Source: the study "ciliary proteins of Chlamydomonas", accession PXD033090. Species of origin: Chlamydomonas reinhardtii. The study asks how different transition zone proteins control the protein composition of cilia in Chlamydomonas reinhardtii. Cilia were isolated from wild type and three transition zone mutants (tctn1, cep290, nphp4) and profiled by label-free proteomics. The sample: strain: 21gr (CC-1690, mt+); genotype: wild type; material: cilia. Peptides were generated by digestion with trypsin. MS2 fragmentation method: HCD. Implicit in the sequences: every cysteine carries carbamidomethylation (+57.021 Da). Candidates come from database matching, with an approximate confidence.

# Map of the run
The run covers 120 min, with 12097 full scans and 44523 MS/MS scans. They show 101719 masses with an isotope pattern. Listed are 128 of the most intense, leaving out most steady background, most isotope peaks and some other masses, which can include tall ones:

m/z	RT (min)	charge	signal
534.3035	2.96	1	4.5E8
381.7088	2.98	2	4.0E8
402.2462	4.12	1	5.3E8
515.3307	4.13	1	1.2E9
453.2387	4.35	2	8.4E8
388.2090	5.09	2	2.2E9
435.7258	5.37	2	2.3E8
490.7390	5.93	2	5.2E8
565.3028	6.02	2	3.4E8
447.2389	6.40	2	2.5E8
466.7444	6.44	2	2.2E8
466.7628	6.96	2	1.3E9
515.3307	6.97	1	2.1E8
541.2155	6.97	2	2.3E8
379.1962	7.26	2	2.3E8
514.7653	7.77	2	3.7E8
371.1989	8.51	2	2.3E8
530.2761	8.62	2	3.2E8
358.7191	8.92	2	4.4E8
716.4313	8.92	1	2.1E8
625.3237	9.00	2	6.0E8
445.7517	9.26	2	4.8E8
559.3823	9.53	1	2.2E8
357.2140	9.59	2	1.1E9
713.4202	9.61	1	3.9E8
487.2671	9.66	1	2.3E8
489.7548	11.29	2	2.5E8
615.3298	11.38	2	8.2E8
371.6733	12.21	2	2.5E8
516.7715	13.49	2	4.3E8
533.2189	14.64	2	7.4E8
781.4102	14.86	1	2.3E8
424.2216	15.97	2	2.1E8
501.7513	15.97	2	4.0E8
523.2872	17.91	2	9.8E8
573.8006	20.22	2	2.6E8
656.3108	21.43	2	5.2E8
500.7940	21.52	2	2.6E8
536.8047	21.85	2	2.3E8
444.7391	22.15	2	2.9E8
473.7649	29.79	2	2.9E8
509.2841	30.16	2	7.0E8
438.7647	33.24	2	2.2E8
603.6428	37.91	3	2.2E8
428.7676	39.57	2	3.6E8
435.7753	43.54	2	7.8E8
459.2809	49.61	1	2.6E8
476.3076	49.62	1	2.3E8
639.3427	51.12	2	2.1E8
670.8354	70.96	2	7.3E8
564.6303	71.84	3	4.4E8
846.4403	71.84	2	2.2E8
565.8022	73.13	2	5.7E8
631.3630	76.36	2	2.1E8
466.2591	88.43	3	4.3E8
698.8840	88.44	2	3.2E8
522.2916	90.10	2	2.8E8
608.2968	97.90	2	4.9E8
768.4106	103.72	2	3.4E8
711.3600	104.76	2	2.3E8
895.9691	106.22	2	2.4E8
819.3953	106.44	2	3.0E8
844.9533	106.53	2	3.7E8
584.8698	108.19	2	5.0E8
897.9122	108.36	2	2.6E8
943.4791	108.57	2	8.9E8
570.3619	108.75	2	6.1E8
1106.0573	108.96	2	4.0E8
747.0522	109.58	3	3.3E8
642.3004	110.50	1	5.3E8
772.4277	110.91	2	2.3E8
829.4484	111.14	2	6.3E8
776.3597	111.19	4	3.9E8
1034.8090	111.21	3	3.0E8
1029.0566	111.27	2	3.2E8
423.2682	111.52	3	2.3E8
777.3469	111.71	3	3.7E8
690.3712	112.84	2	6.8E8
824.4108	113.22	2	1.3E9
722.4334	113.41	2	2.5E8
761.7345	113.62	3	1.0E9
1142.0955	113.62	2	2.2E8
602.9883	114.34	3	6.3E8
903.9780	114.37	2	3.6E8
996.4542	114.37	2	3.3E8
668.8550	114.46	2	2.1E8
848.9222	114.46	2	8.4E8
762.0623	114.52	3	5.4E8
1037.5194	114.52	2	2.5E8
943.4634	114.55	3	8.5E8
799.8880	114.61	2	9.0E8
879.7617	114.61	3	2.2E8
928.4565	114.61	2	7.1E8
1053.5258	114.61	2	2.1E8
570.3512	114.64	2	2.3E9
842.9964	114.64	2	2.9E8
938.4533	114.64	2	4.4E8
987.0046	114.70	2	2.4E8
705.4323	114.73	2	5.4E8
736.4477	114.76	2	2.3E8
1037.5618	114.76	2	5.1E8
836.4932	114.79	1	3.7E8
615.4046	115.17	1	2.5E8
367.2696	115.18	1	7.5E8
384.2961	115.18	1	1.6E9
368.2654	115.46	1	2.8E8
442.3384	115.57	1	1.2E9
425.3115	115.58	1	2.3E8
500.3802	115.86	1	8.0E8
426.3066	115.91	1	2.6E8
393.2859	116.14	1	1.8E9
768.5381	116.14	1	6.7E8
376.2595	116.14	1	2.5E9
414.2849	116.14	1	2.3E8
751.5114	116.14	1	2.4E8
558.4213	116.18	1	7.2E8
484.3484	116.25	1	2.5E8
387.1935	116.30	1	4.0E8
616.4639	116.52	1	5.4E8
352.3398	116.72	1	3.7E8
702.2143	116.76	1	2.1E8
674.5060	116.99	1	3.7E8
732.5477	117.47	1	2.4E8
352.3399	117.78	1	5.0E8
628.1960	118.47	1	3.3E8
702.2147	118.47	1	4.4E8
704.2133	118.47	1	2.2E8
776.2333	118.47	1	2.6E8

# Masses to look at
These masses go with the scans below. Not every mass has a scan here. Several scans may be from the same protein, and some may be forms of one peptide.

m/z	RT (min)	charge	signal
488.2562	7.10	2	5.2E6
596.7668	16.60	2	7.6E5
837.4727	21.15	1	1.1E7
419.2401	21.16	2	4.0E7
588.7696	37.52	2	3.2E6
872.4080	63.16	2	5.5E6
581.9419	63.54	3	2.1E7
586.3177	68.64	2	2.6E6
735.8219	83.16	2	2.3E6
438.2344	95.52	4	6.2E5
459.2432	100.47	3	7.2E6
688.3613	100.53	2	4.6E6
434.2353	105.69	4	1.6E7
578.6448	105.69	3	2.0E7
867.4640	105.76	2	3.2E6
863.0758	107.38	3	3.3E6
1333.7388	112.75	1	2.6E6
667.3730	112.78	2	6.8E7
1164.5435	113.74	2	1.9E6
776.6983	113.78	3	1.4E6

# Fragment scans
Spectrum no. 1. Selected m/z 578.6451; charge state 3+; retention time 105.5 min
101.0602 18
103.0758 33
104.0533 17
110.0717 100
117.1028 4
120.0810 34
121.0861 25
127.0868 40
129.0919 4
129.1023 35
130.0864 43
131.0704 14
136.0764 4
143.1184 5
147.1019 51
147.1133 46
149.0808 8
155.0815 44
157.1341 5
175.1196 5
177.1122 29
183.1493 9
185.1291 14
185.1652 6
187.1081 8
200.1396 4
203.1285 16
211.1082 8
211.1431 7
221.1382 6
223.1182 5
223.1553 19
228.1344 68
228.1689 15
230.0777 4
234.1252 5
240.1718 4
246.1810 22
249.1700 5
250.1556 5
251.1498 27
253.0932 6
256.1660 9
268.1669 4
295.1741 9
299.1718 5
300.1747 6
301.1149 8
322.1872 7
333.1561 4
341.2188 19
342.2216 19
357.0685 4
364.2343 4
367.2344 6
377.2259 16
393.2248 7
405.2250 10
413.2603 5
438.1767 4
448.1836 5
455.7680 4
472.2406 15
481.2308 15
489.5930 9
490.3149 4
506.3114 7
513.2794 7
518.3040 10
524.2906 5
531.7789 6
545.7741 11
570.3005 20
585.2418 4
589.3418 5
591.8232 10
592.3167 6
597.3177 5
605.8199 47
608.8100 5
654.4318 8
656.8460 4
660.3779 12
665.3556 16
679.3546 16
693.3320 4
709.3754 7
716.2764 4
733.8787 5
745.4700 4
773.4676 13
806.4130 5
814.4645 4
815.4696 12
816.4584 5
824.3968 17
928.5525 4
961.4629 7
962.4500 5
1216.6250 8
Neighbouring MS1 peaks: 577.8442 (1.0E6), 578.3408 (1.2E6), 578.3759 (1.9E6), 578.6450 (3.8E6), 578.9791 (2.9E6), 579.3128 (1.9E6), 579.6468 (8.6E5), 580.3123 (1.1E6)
Peptide call: GPLHLAALHDNAFMVK
Assignment confidence: 0.99
From: Flagellar associated protein (CHLRE_14g614850v5, A0A2K3CXH6)
Peak labels:
147.1133: y1
246.1810: y2
377.2259: y3
524.2906: y4
709.3754: y6
824.3968: y7
961.4629: y8
481.2308: y8^2+
1216.6250: y11
608.8100: y11^2+
665.3556: y12^2+
733.8787: y13^2+
489.5930: y13^3+
155.0815: b2
268.1669: b3
405.2250: b4
518.3040: b5
589.3418: b6
295.1741: b6^2+
660.3779: b7
773.4676: b8
455.7680: b9^2+
513.2794: b10^2+
570.3005: b11^2+
605.8199: b12^2+
679.3546: b13^2+
129.1023: y1-H2O
130.0864: y1-NH3
228.1689: y2-H2O
656.8460: y12-NH3^2+
250.1556: b3-H2O
597.3177: b12-NH3^2+
127.0868: a2
240.1718: a3
490.3149: a5
745.4700: a8
157.1341: internal-LA-CO
183.1493: internal-PL-CO
185.1291: internal-LA
211.1431: internal-PL
223.1553: internal-LH-CO
230.0777: internal-DN
251.1498: internal-LH
253.0932: internal-HD
256.1660: internal-LAA
301.1149: internal-DNA
322.1872: internal-HLA
333.1561: internal-NAF
364.2343: internal-LHL
393.2248: internal-HLAA
438.1767: internal-HDNA
448.1836: internal-DNAF
104.0533: immonium M
110.0717: immonium H
120.0810: immonium F

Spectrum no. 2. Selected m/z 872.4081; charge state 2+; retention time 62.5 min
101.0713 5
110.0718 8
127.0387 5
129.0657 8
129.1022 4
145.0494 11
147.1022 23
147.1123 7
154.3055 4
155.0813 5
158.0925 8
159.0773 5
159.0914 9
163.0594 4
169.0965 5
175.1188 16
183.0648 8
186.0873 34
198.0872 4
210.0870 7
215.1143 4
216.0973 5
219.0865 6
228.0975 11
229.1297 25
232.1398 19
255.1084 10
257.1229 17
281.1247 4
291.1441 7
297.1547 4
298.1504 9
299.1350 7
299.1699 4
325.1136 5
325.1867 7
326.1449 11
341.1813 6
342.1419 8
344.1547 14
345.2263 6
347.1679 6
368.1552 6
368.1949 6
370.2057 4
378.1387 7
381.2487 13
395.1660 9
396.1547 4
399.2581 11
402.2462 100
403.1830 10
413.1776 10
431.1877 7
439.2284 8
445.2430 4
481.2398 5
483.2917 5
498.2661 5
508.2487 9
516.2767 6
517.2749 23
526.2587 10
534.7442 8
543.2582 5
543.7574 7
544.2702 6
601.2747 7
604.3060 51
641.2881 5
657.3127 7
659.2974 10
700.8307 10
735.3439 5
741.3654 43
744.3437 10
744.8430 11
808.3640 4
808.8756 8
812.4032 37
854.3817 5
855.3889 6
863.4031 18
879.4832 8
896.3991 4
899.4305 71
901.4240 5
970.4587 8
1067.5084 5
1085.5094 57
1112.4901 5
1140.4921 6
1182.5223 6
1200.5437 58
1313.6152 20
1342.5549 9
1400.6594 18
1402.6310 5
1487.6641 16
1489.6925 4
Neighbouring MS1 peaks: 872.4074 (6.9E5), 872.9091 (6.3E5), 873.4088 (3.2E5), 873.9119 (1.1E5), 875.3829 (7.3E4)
Peptide call: AGGASSLDWSAHSDGLGR
Assignment confidence: 0.99
From: Flagellar associated protein (CHLRE_14g614850v5, A0A2K3CXH6)
Peak labels:
175.1188: y1
232.1398: y2
345.2263: y3
402.2462: y4
517.2749: y5
604.3060: y6
741.3654: y7
812.4032: y8
899.4305: y9
1085.5094: y10
543.2582: y10^2+
1200.5437: y11
1313.6152: y12
657.3127: y12^2+
1400.6594: y13
700.8307: y13^2+
1487.6641: y14
744.3437: y14^2+
808.3640: y16^2+
129.0657: b2
186.0873: b3
257.1229: b4
344.1547: b5
431.1877: b6
544.2702: b7
659.2974: b8
1140.4921: b12
1342.5549: b14
215.1143: y2-NH3
1067.5084: y10-H2O
534.7442: y10-NH3^2+
1182.5223: y11-H2O
735.3439: y14-H2O^2+
326.1449: b5-H2O
413.1776: b6-H2O
526.2587: b7-H2O
641.2881: b8-H2O
101.0713: a2
158.0925: a3
229.1297: a4
516.2767: a7
863.4031: parent-H2O^2+
159.0773: internal-AS
198.0872: internal-GAS-H2O
216.0973: internal-GAS
403.1830: internal-SSLD
110.0718: immonium H
159.0914: immonium W
744.8430: y14^2+ isotope

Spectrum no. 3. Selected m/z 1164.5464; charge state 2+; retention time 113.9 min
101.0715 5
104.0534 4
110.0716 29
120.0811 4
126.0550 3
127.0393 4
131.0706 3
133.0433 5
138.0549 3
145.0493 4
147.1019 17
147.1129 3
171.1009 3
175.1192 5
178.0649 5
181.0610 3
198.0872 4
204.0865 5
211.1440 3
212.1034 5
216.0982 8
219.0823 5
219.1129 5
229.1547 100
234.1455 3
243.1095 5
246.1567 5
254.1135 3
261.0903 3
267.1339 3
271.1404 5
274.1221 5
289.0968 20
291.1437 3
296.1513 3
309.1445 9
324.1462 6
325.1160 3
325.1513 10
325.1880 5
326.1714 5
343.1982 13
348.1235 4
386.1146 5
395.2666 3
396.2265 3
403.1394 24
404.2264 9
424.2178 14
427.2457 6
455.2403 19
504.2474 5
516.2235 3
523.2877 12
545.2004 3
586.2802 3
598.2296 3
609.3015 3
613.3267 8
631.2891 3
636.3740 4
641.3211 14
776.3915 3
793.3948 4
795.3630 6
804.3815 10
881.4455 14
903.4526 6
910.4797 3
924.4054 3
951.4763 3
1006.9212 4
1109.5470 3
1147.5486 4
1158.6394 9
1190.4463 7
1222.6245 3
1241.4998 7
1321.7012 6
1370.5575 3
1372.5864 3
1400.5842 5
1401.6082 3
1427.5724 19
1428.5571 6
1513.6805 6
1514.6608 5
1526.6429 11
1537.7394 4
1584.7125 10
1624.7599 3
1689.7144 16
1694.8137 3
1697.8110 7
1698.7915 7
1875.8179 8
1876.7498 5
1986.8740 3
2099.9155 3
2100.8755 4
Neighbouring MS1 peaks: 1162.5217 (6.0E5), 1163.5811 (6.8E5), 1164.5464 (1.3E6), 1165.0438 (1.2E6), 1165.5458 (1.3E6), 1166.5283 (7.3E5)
Peptide call: GASMESASATCHPLLAICQNPL
Assignment confidence: 0.90
From: Flagellar associated protein (CHLRE_14g614850v5, A0A2K3CXH6)
Peak labels:
229.1547: y2
343.1982: y3
631.2891: y5
1694.8137: y15
216.0982: b3
1190.4463: b12
1400.5842: b14
1513.6805: b15
1584.7125: b16
1697.8110: b17
2099.9155: b20
211.1440: y2-H2O
325.1880: y3-H2O
326.1714: y3-NH3
198.0872: b3-H2O
545.2004: b6-H2O
101.0715: a2
348.1235: internal-SME
395.2666: internal-PLLA
403.1394: internal-CQN
516.2235: internal-ICQN
104.0534: immonium M
110.0716: immonium H
133.0433: immonium C(cam)

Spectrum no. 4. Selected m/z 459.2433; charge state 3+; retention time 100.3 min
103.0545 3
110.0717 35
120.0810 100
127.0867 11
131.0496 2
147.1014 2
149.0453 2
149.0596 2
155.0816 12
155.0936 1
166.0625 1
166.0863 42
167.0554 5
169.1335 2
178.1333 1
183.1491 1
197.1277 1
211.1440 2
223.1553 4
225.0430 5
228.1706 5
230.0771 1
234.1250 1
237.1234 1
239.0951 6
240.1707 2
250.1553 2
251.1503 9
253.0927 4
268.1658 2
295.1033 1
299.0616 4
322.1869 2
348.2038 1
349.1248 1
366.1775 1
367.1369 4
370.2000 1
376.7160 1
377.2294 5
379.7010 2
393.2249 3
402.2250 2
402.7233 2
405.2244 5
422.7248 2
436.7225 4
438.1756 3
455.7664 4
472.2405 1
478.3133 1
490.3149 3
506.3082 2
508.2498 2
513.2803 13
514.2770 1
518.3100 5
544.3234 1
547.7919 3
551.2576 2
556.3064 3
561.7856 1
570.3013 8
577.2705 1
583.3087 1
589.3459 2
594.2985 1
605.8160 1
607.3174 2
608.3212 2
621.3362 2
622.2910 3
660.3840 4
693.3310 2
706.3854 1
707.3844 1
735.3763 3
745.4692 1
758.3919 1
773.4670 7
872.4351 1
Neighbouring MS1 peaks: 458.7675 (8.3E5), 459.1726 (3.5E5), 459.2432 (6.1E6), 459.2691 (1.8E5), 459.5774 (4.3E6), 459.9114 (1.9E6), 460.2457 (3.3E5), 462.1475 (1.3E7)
Against scan 1, the neutral mass is about 358.21 Da lighter. Shared peaks include that scan's b5, b6, b7, b8, b9^2+, b10^2+, b11^2+ and b12^2+. Moved by the same mass: scan 1's y4 to 166.0863 (y1 here).
Peptide call: GPLHLAALHDNAF
Assignment confidence: 0.99
From: Flagellar associated protein (CHLRE_14g614850v5, A0A2K3CXH6)
Peak labels:
166.0863: y1
237.1234: y2
155.0816: b2
268.1658: b3
405.2244: b4
518.3100: b5
589.3459: b6
660.3840: b7
773.4670: b8
455.7664: b9^2+
513.2803: b10^2+
570.3013: b11^2+
605.8160: b12^2+
250.1553: b3-H2O
561.7856: b11-NH3^2+
127.0867: a2
240.1707: a3
377.2294: a4
490.3149: a5
745.4692: a8
183.1491: internal-PL-CO
211.1440: internal-PL
223.1553: internal-LH-CO
230.0771: internal-DN
251.1503: internal-LH
253.0927: internal-HD
322.1869: internal-HLA
348.2038: internal-PLH
366.1775: internal-LHD
367.1369: internal-HDN
393.2249: internal-HLAA
438.1756: internal-HDNA
110.0717: immonium H
120.0810: immonium F

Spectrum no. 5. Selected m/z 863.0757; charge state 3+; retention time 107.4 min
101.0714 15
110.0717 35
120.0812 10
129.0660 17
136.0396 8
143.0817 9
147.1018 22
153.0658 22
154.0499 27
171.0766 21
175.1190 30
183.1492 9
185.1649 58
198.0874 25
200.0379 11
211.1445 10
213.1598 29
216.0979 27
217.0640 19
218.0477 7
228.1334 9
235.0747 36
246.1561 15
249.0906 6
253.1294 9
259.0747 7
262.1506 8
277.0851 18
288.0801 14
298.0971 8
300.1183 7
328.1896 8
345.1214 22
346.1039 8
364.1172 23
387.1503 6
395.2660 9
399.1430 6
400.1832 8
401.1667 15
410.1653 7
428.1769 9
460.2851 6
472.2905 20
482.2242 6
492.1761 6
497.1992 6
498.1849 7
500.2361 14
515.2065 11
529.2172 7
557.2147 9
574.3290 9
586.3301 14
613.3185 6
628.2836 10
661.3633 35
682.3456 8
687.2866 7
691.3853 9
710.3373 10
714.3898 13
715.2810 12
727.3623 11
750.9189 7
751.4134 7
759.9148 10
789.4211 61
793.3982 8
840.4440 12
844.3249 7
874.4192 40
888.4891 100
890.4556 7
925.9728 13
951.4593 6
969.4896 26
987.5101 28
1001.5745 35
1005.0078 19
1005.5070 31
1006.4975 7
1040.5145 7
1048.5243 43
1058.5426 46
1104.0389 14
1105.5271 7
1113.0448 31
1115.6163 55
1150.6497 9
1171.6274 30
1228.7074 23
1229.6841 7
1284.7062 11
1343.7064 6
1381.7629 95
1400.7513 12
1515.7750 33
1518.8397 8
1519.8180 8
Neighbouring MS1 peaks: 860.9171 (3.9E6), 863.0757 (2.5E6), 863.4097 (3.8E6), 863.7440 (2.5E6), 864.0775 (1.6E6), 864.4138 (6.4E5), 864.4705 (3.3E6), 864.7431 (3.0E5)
Peptide call: GASM(+15.99)ESASATCHPLLAICQNPLSR
Assignment confidence: 0.99
From: Flagellar associated protein (CHLRE_14g614850v5, A0A2K3CXH6)
Peak labels:
175.1190: y1
262.1506: y2
472.2905: y4
586.3301: y5
714.3898: y6
874.4192: y7
987.5101: y8
1058.5426: y9
1171.6274: y10
1284.7062: y11
1381.7629: y12
691.3853: y12^2+
759.9148: y13^2+
890.4556: y15^2+
925.9728: y16^2+
969.4896: y17^2+
1005.0078: y18^2+
1048.5243: y19^2+
1113.0448: y20^2+
129.0660: b2
216.0979: b3
492.1761: b5
228.1334: y4-NH3^2+
1104.0389: y20-H2O^2+
198.0874: b3-H2O
345.1214: b4-H2O
428.1769: b5-CH4SO
515.2065: b6-CH4SO
101.0714: a2
364.1172: internal-SM(+15.99)E
395.2660: internal-PLLA
399.1430: internal-TCH
110.0717: immonium H
1005.5070: y18^2+ isotope

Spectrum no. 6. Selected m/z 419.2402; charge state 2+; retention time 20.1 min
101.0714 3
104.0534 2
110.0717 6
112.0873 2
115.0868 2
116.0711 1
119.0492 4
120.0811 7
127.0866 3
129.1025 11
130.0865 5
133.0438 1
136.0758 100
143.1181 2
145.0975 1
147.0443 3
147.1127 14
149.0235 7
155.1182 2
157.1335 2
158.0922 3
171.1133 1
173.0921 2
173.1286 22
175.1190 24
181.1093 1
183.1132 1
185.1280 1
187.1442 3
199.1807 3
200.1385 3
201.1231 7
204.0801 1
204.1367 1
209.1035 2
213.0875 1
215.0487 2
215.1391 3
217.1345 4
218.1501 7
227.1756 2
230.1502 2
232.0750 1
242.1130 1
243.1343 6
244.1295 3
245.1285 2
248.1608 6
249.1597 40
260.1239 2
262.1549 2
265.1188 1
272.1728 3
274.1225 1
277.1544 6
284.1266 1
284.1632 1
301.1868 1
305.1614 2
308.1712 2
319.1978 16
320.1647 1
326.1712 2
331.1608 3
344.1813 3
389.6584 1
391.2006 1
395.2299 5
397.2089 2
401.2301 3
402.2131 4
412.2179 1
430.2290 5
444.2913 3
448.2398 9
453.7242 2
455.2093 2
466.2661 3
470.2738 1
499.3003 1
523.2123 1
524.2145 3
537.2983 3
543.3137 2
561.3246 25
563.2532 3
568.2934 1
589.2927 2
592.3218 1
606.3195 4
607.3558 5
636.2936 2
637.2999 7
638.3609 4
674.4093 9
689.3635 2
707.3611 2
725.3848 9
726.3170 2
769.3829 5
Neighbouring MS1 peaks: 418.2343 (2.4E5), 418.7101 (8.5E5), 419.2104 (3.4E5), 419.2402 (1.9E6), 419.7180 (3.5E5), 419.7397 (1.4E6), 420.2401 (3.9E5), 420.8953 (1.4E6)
Peptide call: YLIETAK
Assignment confidence: 0.99
From: Flagellar associated protein (CHLRE_14g614850v5, A0A2K3CXH6)
Peak labels:
147.1127: y1
218.1501: y2
319.1978: y3
448.2398: y4
561.3246: y5
674.4093: y6
277.1544: b2
129.1025: y1-H2O
130.0865: y1-NH3
200.1385: y2-H2O
201.1231: y2-NH3
301.1868: y3-H2O
430.2290: y4-H2O
543.3137: y5-H2O
249.1597: a2
145.0975: internal-TA-CO
173.0921: internal-TA
199.1807: internal-LI-CO
215.1391: internal-IE-CO
227.1756: internal-LI
243.1343: internal-IE
326.1712: internal-IET-H2O
344.1813: internal-IET
136.0758: immonium Y

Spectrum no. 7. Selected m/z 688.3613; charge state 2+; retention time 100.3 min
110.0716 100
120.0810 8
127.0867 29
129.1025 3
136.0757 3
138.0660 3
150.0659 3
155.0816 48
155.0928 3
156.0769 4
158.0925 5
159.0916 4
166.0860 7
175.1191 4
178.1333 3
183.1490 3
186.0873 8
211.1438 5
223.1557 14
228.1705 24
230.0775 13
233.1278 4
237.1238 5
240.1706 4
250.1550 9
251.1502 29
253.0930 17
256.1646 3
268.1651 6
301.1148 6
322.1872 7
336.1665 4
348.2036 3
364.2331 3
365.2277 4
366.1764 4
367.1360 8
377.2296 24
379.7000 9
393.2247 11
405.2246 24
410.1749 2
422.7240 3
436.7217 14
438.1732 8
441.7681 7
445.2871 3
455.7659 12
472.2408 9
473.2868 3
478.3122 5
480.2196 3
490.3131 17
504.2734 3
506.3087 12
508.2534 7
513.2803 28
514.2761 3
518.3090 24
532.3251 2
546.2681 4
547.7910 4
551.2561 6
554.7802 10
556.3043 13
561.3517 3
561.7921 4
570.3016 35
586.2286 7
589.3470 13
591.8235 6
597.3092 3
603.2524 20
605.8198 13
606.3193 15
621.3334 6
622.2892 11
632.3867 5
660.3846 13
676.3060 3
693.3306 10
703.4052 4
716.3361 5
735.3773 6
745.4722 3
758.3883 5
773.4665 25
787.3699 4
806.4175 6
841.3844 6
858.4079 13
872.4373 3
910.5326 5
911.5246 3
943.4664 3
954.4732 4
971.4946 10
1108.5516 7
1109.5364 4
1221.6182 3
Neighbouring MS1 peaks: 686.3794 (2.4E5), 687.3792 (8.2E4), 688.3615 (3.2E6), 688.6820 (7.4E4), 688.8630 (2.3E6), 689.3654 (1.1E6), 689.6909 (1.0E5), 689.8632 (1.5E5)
The same neutral mass as scan 4, at another charge and at about the same time. The peaks in common include that scan's b7, b8, b9^2+, b10^2+, b11^2+, b12^2+, y1 and y2.
Peptide call: GPLHLAALHDNAF
Assignment confidence: 0.99
From: Flagellar associated protein (CHLRE_14g614850v5, A0A2K3CXH6)
Peak labels:
166.0860: y1
237.1238: y2
603.2524: y5
716.3361: y6
787.3699: y7
858.4079: y8
971.4946: y9
1108.5516: y10
554.7802: y10^2+
155.0816: b2
268.1651: b3
405.2246: b4
518.3090: b5
589.3470: b6
660.3846: b7
773.4665: b8
910.5326: b9
455.7659: b9^2+
513.2803: b10^2+
570.3016: b11^2+
605.8198: b12^2+
586.2286: y5-NH3
841.3844: y8-NH3
954.4732: y9-NH3
546.2681: y10-NH3^2+
250.1550: b3-H2O
504.2734: b10-H2O^2+
561.7921: b11-NH3^2+
597.3092: b12-NH3^2+
127.0867: a2
240.1706: a3
377.2296: a4
490.3131: a5
561.3517: a6
632.3867: a7
745.4722: a8
158.0925: internal-NA-CO
183.1490: internal-PL-CO
186.0873: internal-NA
211.1438: internal-PL
223.1557: internal-LH-CO
230.0775: internal-DN
251.1502: internal-LH
253.0930: internal-HD
256.1646: internal-LAA
301.1148: internal-DNA
322.1872: internal-HLA
348.2036: internal-PLH
364.2331: internal-LHL
366.1764: internal-LHD
367.1360: internal-HDN
393.2247: internal-HLAA
438.1732: internal-HDNA
480.2196: internal-LHDN
532.3251: internal-PLHLA
110.0716: immonium H
120.0810: immonium F
606.3193: b12^2+ isotope

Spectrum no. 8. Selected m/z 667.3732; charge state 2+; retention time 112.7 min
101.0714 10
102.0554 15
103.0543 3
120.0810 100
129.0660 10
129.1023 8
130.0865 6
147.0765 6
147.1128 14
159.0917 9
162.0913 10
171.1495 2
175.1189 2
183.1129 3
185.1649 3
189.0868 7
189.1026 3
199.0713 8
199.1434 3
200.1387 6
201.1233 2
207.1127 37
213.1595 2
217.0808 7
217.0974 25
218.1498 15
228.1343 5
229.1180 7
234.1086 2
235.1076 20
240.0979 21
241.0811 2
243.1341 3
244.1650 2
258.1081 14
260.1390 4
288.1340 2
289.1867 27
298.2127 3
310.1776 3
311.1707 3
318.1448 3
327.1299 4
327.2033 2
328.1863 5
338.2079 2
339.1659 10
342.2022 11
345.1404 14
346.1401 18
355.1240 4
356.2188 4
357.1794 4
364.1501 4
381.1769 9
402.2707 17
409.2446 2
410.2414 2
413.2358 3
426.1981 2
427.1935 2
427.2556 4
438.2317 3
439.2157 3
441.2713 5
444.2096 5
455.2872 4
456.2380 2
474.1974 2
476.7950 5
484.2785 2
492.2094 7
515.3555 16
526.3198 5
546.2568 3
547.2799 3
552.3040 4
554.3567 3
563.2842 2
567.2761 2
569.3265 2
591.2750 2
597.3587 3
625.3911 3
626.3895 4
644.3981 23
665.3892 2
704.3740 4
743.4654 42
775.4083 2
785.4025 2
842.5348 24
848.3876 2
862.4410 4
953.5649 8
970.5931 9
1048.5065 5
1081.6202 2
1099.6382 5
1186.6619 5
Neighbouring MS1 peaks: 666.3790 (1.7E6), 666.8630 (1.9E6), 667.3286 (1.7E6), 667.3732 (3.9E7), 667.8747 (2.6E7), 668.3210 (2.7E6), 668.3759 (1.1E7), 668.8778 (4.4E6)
Peptide call: FSEQVVELLAAK
Assignment confidence: 0.99
From: Flagellar associated protein (CHLRE_14g614850v5, A0A2K3CXH6)
Peak labels:
147.1128: y1
218.1498: y2
289.1867: y3
402.2707: y4
515.3555: y5
644.3981: y6
743.4654: y7
842.5348: y8
970.5931: y9
1099.6382: y10
1186.6619: y11
235.1076: b2
364.1501: b3
492.2094: b4
591.2750: b5
129.1023: y1-H2O
130.0865: y1-NH3
200.1387: y2-H2O
201.1233: y2-NH3
626.3895: y6-H2O
953.5649: y9-NH3
476.7950: y9-H2O^2+
1081.6202: y10-H2O
217.0974: b2-H2O
346.1401: b3-H2O
474.1974: b4-H2O
207.1127: a2
563.2842: a5
171.1495: internal-VV-CO
189.0868: internal-SE-CO
199.0713: internal-SE-H2O
199.1434: internal-VV
217.0808: internal-SE
228.1343: internal-QV
229.1180: internal-VE
240.0979: internal-EQ-H2O
243.1341: internal-EL
258.1081: internal-EQ
298.2127: internal-LLA
310.1776: internal-VVE-H2O
327.1299: internal-SEQ-H2O
327.2033: internal-QVV
328.1863: internal-VVE
338.2079: internal-ELL-H2O
339.1659: internal-EQV-H2O
342.2022: internal-VEL
345.1404: internal-SEQ
356.2188: internal-ELL
357.1794: internal-EQV
427.2556: internal-ELLA
441.2713: internal-VVEL
444.2096: internal-SEQV
455.2872: internal-VELL
101.0714: immonium Q
102.0554: immonium E
120.0810: immonium F

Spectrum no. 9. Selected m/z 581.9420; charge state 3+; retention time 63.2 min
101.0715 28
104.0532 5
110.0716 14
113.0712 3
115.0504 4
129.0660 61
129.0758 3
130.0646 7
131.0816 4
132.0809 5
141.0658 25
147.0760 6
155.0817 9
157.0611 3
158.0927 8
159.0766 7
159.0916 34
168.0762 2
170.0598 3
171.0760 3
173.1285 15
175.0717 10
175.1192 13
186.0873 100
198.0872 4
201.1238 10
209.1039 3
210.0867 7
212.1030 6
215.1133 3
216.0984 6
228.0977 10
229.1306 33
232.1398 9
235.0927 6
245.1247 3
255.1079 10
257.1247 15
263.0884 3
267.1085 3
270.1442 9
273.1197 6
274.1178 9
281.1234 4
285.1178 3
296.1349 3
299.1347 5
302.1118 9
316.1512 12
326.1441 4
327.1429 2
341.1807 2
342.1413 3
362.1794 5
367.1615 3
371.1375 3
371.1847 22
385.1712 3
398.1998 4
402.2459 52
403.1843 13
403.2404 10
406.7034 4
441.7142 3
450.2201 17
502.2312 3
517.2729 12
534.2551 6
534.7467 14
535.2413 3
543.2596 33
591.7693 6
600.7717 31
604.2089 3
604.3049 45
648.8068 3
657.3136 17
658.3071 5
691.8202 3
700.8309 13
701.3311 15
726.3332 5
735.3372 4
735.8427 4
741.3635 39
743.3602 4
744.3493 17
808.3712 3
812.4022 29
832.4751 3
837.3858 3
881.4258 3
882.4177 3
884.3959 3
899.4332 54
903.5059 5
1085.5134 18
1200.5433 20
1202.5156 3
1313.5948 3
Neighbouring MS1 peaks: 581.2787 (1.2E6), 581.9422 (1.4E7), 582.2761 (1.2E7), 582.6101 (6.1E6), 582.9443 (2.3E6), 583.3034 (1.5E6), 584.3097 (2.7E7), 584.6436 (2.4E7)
Same neutral mass as scan 2, in a different charge state. Recurring here: that scan's y9, y10, y10^2+, y11, y12^2+, y13^2+, y14^2+ and y16^2+.
Peptide call: AGGASSLDWSAHSDGLGR
Assignment confidence: 0.99
From: Flagellar associated protein (CHLRE_14g614850v5, A0A2K3CXH6)
Peak labels:
175.1192: y1
232.1398: y2
402.2459: y4
517.2729: y5
604.3049: y6
741.3635: y7
371.1847: y7^2+
812.4022: y8
406.7034: y8^2+
899.4332: y9
450.2201: y9^2+
1085.5134: y10
543.2596: y10^2+
1200.5433: y11
600.7717: y11^2+
657.3136: y12^2+
700.8309: y13^2+
744.3493: y14^2+
808.3712: y16^2+
129.0660: b2
186.0873: b3
257.1247: b4
215.1133: y2-NH3
362.1794: y7-H2O^2+
881.4258: y9-H2O
534.2551: y10-H2O^2+
534.7467: y10-NH3^2+
591.7693: y11-H2O^2+
648.8068: y12-NH3^2+
691.8202: y13-H2O^2+
735.3372: y14-H2O^2+
168.0762: b3-H2O
326.1441: b5-H2O
101.0715: a2
158.0927: a3
229.1306: a4
115.0504: internal-GG
131.0816: internal-AS-CO
141.0658: internal-AS-H2O
147.0760: internal-SS-CO
157.0611: internal-SS-H2O
159.0766: internal-AS
173.1285: internal-SL-CO
175.0717: internal-SS
198.0872: internal-GAS-H2O
201.1238: internal-SL
209.1039: internal-AH
216.0984: internal-GAS
273.1197: internal-GGAS
274.1178: internal-WS
296.1349: internal-SAH
302.1118: internal-DW
316.1512: internal-SLD
403.1843: internal-SSLD
502.2312: internal-SLDW
110.0716: immonium H
159.0916: immonium W
701.3311: y13^2+ isotope
735.8427: y14-H2O^2+ isotope

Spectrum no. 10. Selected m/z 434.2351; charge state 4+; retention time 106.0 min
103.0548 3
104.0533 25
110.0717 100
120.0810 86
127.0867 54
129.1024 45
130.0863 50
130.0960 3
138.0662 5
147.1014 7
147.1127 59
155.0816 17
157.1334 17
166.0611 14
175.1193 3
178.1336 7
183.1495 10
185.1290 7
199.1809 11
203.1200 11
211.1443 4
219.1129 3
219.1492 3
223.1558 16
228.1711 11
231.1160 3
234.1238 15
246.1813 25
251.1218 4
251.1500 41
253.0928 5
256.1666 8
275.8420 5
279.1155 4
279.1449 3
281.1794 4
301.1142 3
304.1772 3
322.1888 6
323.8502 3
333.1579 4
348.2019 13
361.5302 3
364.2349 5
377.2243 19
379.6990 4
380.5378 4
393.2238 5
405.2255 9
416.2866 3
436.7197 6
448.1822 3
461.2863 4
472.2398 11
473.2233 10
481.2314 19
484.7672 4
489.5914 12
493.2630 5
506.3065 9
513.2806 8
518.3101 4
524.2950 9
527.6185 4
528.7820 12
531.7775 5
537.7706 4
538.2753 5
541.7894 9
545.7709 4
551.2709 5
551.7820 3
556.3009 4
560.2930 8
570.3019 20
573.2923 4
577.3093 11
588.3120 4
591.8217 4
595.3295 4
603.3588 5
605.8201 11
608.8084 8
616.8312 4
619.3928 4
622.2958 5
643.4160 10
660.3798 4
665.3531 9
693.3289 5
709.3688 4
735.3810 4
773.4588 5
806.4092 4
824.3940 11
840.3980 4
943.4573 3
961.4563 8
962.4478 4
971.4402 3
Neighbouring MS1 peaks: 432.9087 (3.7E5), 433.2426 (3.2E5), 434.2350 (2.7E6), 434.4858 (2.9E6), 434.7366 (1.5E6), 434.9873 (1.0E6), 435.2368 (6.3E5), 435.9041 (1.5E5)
The same neutral mass as scan 1, in a different charge state and at about the same time. Recurring here: that scan's y4, y6, y7, y8, y8^2+, y11^2+, y12^2+ and y13^3+.
Peptide call: GPLHLAALHDNAFMVK
Assignment confidence: 0.99
From: Flagellar associated protein (CHLRE_14g614850v5, A0A2K3CXH6)
Peak labels:
147.1127: y1
246.1813: y2
377.2243: y3
524.2950: y4
595.3295: y5
709.3688: y6
824.3940: y7
961.4563: y8
481.2314: y8^2+
537.7706: y9^2+
573.2923: y10^2+
608.8084: y11^2+
665.3531: y12^2+
489.5914: y13^3+
155.0816: b2
405.2255: b4
518.3101: b5
660.3798: b7
773.4588: b8
304.1772: b9^3+
513.2806: b10^2+
570.3019: b11^2+
380.5378: b11^3+
605.8201: b12^2+
129.1024: y1-H2O
130.0863: y1-NH3
228.1711: y2-H2O
943.4573: y8-H2O
127.0867: a2
157.1334: internal-LA-CO
183.1495: internal-PL-CO
185.1290: internal-LA
203.1200: internal-MV-CO
211.1443: internal-PL
219.1129: internal-AF
223.1558: internal-LH-CO
231.1160: internal-MV
251.1218: internal-FM-CO
251.1500: internal-LH
253.0928: internal-HD
256.1666: internal-LAA
279.1155: internal-FM
301.1142: internal-DNA
322.1888: internal-HLA
333.1579: internal-NAF
348.2019: internal-PLH
364.2349: internal-LHL
393.2238: internal-HLAA
448.1822: internal-DNAF
461.2863: internal-PLHL
603.3588: internal-PLHLAA
104.0533: immonium M
110.0717: immonium H
120.0810: immonium F
538.2753: y9^2+ isotope

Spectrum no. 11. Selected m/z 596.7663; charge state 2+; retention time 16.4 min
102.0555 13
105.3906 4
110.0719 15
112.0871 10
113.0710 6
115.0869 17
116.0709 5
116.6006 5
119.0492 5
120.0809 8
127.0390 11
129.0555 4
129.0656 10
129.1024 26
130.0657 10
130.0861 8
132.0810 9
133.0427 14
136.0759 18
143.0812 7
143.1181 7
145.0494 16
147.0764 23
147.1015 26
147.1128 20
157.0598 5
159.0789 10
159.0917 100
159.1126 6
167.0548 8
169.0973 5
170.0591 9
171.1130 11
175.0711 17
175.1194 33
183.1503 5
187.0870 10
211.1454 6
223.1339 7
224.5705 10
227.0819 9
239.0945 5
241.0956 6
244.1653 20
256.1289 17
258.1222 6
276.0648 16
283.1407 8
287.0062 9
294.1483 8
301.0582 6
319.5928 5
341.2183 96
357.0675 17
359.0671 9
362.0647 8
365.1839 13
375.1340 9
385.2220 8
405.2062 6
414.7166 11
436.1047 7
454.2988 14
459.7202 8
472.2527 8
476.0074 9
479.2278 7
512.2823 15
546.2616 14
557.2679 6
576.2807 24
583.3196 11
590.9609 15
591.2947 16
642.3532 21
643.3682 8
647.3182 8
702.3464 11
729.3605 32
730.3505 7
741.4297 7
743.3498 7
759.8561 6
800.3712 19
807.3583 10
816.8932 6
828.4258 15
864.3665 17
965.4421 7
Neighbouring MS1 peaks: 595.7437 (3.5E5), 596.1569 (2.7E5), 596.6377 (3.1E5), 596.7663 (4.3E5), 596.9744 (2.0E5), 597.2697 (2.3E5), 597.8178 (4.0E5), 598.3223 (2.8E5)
Peptide call: AAWGCAPNAM(+15.99)K
Assignment confidence: 0.99
From: Flagellar associated protein (CHLRE_14g614850v5, A0A2K3CXH6)
Peak labels:
147.1128: y1
294.1483: y2
365.1839: y3
479.2278: y4
576.2807: y5
647.3182: y6
864.3665: y8
143.0812: b2
129.1024: y1-H2O
130.0861: y1-NH3
512.2823: y5-CH4SO
583.3196: y6-CH4SO
743.3498: y7-CH4SO
800.3712: y8-CH4SO
115.0869: a2
283.1407: internal-APN
133.0427: immonium C(cam)
159.0917: immonium W

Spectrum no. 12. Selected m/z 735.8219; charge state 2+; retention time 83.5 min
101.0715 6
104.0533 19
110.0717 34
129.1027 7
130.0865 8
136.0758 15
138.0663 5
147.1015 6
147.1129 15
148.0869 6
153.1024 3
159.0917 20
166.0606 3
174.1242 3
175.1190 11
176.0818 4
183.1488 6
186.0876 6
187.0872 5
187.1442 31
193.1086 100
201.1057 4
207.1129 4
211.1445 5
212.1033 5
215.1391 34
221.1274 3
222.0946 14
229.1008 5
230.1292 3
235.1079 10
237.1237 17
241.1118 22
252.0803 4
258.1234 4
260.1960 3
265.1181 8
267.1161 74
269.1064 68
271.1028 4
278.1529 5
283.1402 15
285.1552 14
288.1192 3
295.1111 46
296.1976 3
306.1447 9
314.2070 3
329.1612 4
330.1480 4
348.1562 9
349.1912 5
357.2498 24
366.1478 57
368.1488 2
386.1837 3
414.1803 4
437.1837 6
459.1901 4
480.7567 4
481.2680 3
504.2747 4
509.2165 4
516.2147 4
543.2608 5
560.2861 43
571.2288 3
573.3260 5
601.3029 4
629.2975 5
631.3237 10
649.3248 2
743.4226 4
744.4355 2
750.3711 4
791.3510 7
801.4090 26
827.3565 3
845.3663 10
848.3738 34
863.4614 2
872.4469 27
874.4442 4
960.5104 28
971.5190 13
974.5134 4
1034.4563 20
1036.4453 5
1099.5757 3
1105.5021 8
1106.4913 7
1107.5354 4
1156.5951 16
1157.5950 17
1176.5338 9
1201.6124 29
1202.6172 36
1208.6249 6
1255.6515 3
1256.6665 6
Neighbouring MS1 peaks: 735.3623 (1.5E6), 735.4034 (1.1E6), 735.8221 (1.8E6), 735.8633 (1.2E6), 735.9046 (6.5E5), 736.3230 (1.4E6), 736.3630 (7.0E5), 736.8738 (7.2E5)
Peptide call: MYAAWGCAPNAMK
Assignment confidence: 0.99
From: Flagellar associated protein (CHLRE_14g614850v5, A0A2K3CXH6)
Peak labels:
147.1129: y1
278.1529: y2
349.1912: y3
560.2861: y5
631.3237: y6
791.3510: y7
848.3738: y8
1034.4563: y9
1105.5021: y10
1176.5338: y11
295.1111: b2
366.1478: b3
437.1837: b4
129.1027: y1-H2O
130.0865: y1-NH3
543.2608: y5-NH3
509.2165: y9-NH3^2+
267.1161: a2
283.1402: internal-APN
306.1447: internal-YAA
329.1612: internal-AAW
386.1837: internal-AAWG
414.1803: internal-PNAM
104.0533: immonium M
136.0758: immonium Y
159.0917: immonium W

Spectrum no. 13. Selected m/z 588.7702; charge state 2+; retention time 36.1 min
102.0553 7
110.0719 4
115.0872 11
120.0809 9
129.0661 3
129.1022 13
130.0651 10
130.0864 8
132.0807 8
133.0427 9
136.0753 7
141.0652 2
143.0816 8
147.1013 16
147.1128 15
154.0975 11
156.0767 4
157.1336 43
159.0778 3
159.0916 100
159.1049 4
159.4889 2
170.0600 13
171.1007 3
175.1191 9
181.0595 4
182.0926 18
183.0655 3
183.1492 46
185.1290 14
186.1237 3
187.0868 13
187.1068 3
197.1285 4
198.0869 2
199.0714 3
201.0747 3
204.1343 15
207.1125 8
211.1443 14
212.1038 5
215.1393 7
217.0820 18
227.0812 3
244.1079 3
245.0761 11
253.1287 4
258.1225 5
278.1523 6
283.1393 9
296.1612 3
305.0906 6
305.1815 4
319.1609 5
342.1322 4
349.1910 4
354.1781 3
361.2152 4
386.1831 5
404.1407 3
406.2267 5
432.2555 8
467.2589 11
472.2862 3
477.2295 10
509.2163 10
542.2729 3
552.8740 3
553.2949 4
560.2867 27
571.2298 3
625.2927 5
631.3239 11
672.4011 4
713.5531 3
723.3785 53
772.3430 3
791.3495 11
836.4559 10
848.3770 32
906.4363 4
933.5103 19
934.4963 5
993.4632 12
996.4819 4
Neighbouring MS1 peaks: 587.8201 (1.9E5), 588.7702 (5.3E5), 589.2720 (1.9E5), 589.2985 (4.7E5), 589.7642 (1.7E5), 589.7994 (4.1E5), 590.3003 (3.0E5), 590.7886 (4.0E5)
Relative to scan 11, the neutral mass is about 15.99 Da lighter. Shared peaks include that scan's b2 and y1. Shifted by that mass: that scan's y2 to 278.1523, y3 to 349.1910, y5 to 560.2867, y6 to 631.3239, y8 to 848.3770.
Peptide call: AAWGCAPNAMK
Assignment confidence: 0.99
From: Flagellar associated protein (CHLRE_14g614850v5, A0A2K3CXH6)
Peak labels:
147.1128: y1
278.1523: y2
349.1910: y3
560.2867: y5
631.3239: y6
791.3495: y7
848.3770: y8
143.0816: b2
386.1831: b4
129.1022: y1-H2O
130.0864: y1-NH3
509.2163: y9-NH3^2+
115.0872: a2
283.1393: internal-APN
354.1781: internal-APNA
404.1407: internal-WGC
133.0427: immonium C(cam)
159.0916: immonium W

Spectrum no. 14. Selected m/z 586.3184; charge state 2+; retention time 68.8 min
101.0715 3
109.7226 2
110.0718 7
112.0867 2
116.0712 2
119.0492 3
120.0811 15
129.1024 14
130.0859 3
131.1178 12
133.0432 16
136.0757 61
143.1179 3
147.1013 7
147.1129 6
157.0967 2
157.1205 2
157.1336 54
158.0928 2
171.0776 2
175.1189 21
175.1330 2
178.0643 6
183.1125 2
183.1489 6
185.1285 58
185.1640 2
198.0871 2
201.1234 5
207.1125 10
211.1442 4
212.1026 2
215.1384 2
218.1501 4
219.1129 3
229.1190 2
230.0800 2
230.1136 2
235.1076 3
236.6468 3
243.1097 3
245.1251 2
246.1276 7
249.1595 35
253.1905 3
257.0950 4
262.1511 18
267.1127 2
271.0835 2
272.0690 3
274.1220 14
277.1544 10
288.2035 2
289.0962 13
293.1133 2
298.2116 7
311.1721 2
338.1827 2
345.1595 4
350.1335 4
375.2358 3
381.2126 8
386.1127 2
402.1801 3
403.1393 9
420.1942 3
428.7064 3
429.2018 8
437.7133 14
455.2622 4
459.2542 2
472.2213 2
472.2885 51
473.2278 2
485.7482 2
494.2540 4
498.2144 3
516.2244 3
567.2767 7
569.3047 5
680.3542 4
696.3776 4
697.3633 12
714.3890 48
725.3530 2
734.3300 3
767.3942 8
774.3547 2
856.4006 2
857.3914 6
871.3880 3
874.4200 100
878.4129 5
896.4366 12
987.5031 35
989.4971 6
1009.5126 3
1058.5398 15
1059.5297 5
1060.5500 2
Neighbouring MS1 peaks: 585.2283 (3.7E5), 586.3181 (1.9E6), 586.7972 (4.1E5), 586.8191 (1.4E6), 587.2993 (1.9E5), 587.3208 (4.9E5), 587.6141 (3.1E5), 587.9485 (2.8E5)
Against scan 5, the neutral mass is about 1415.58 Da lighter. The peaks in common include scan 5's y1, y2, y4, y6, y7, y8 and y9.
Peptide call: LAICQNPLSR
Assignment confidence: 0.99
From: Flagellar associated protein (CHLRE_14g614850v5, A0A2K3CXH6)
Peak labels:
175.1189: y1
262.1511: y2
375.2358: y3
472.2885: y4
714.3890: y6
874.4200: y7
437.7133: y7^2+
987.5031: y8
494.2540: y8^2+
1058.5398: y9
185.1285: b2
298.2116: b3
158.0928: y1-NH3
245.1251: y2-NH3
455.2622: y4-NH3
569.3047: y5-NH3
696.3776: y6-H2O
697.3633: y6-NH3
857.3914: y7-NH3
428.7064: y7-H2O^2+
429.2018: y7-NH3^2+
157.1336: a2
183.1125: internal-LS-H2O
183.1489: internal-PL-CO
201.1234: internal-LS
211.1442: internal-PL
212.1026: internal-NP
243.1097: internal-QN
246.1276: internal-IC-CO
274.1220: internal-IC
289.0962: internal-CQ
345.1595: internal-AIC
402.1801: internal-ICQ
403.1393: internal-CQN
516.2244: internal-ICQN
101.0715: immonium Q
112.0867: immonium R-NH3
133.0432: immonium C(cam)

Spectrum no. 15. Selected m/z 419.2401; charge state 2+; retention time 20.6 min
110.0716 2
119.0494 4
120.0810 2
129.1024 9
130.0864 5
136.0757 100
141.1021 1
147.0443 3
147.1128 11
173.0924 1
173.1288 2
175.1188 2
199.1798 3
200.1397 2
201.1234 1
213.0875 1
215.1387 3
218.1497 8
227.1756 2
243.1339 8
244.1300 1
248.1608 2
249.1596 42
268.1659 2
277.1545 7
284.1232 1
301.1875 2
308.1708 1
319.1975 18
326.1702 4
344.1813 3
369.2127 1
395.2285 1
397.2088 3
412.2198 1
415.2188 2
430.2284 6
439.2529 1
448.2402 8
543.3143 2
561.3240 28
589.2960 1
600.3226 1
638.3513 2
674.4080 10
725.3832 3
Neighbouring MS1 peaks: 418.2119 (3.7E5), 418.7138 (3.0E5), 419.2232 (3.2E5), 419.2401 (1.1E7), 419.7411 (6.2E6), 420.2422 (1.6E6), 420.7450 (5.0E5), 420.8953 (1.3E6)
The same precursor as scan 6. Shared peaks include scan 6's b2, y1, y2, y3, y4, y5 and y6.
Peptide call: YLIETAK
Assignment confidence: 0.99
From: Flagellar associated protein (CHLRE_14g614850v5, A0A2K3CXH6)
Peak labels:
147.1128: y1
218.1497: y2
319.1975: y3
448.2402: y4
561.3240: y5
674.4080: y6
277.1545: b2
129.1024: y1-H2O
130.0864: y1-NH3
200.1397: y2-H2O
201.1234: y2-NH3
301.1875: y3-H2O
430.2284: y4-H2O
543.3143: y5-H2O
249.1596: a2
173.0924: internal-TA
199.1798: internal-LI-CO
215.1387: internal-IE-CO
227.1756: internal-LI
243.1339: internal-IE
326.1702: internal-IET-H2O
344.1813: internal-IET
415.2188: internal-IETA
136.0757: immonium Y

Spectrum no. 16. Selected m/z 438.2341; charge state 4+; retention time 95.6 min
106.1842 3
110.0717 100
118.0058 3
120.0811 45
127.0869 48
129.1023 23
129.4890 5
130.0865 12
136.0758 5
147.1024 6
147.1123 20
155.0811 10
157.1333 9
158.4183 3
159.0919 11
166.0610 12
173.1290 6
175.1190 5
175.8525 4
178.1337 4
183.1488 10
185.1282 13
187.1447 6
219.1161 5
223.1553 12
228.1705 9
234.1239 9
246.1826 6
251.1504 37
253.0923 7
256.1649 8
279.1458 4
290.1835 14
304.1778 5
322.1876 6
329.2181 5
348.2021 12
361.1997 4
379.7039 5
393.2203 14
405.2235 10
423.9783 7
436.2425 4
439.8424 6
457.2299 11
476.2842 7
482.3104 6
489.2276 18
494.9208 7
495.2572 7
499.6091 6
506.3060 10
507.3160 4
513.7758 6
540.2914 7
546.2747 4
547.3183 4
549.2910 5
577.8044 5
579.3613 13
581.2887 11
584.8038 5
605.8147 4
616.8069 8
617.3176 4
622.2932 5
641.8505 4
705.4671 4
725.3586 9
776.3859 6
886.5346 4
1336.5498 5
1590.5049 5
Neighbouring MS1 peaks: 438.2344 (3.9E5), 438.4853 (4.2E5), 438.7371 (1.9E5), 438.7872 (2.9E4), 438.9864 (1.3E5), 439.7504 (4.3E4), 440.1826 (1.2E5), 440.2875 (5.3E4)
Compared with scan 1, this peptide measures about 15.99 Da heavier. The peaks in common include that scan's b2, b4, b12^2+, y1 and y2. Shifted by that mass, divided by the ion's charge: scan 1's y6 to 725.3586, y8^2+ to 489.2276, y11^2+ to 616.8069, y13^3+ to 494.9208.
Peptide call: GPLHLAALHDNAFM(+15.99)VK
Assignment confidence: 0.99
From: Flagellar associated protein (CHLRE_14g614850v5, A0A2K3CXH6)
Peak labels:
147.1123: y1
246.1826: y2
725.3586: y6
489.2276: y8^2+
581.2887: y10^2+
616.8069: y11^2+
494.9208: y13^3+
423.9783: y15^4+
155.0811: b2
405.2235: b4
304.1778: b9^3+
605.8147: b12^2+
129.1023: y1-H2O
130.0865: y1-NH3
228.1705: y2-H2O
329.2181: y3-CH4SO
476.2842: y4-CH4SO
547.3183: y5-CH4SO
776.3859: y7-CH4SO
457.2299: y8-CH4SO^2+
549.2910: y10-CH4SO^2+
584.8038: y11-CH4SO^2+
127.0869: a2
157.1333: internal-LA-CO
185.1282: internal-LA
223.1553: internal-LH-CO
251.1504: internal-LH
253.0923: internal-HD
256.1649: internal-LAA
322.1876: internal-HLA
348.2021: internal-PLH
393.2203: internal-HLAA
110.0717: immonium H
120.0811: immonium F
495.2572: y13^3+ isotope

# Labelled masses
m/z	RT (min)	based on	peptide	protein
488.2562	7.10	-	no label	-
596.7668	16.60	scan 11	AAWGCAPNAM(+15.99)K	Flagellar associated protein (A0A2K3CXH6)
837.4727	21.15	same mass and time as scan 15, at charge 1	YLIETAK	Flagellar associated protein (A0A2K3CXH6)
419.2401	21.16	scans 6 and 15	YLIETAK	Flagellar associated protein (A0A2K3CXH6)
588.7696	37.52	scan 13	AAWGCAPNAMK	Flagellar associated protein (A0A2K3CXH6)
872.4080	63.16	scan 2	AGGASSLDWSAHSDGLGR	Flagellar associated protein (A0A2K3CXH6)
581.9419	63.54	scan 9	AGGASSLDWSAHSDGLGR	Flagellar associated protein (A0A2K3CXH6)
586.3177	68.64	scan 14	LAICQNPLSR	Flagellar associated protein (A0A2K3CXH6)
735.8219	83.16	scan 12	MYAAWGCAPNAMK	Flagellar associated protein (A0A2K3CXH6)
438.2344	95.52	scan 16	GPLHLAALHDNAFM(+15.99)VK	Flagellar associated protein (A0A2K3CXH6)
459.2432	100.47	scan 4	GPLHLAALHDNAF	Flagellar associated protein (A0A2K3CXH6)
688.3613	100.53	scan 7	GPLHLAALHDNAF	Flagellar associated protein (A0A2K3CXH6)
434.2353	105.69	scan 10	GPLHLAALHDNAFMVK	Flagellar associated protein (A0A2K3CXH6)
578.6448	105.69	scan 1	GPLHLAALHDNAFMVK	Flagellar associated protein (A0A2K3CXH6)
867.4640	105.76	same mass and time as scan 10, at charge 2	GPLHLAALHDNAFMVK	Flagellar associated protein (A0A2K3CXH6)
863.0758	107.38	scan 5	GASM(+15.99)ESASATCHPLLAICQNPLSR	Flagellar associated protein (A0A2K3CXH6)
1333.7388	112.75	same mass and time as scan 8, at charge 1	FSEQVVELLAAK	Flagellar associated protein (A0A2K3CXH6)
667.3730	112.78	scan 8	FSEQVVELLAAK	Flagellar associated protein (A0A2K3CXH6)
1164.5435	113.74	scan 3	GASMESASATCHPLLAICQNPL	Flagellar associated protein (A0A2K3CXH6)
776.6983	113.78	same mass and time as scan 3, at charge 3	GASMESASATCHPLLAICQNPL	Flagellar associated protein (A0A2K3CXH6)

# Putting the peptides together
- Scans 1, 2, 3, 4, 5, 6, 7, 8, 9, 10, 11, 12, 13, 14, 15 and 16: 10 peptides of Flagellar associated protein (CHLRE_14g614850v5, A0A2K3CXH6). These scans cover residues 471-547 and 562-574 of its 2057 residues.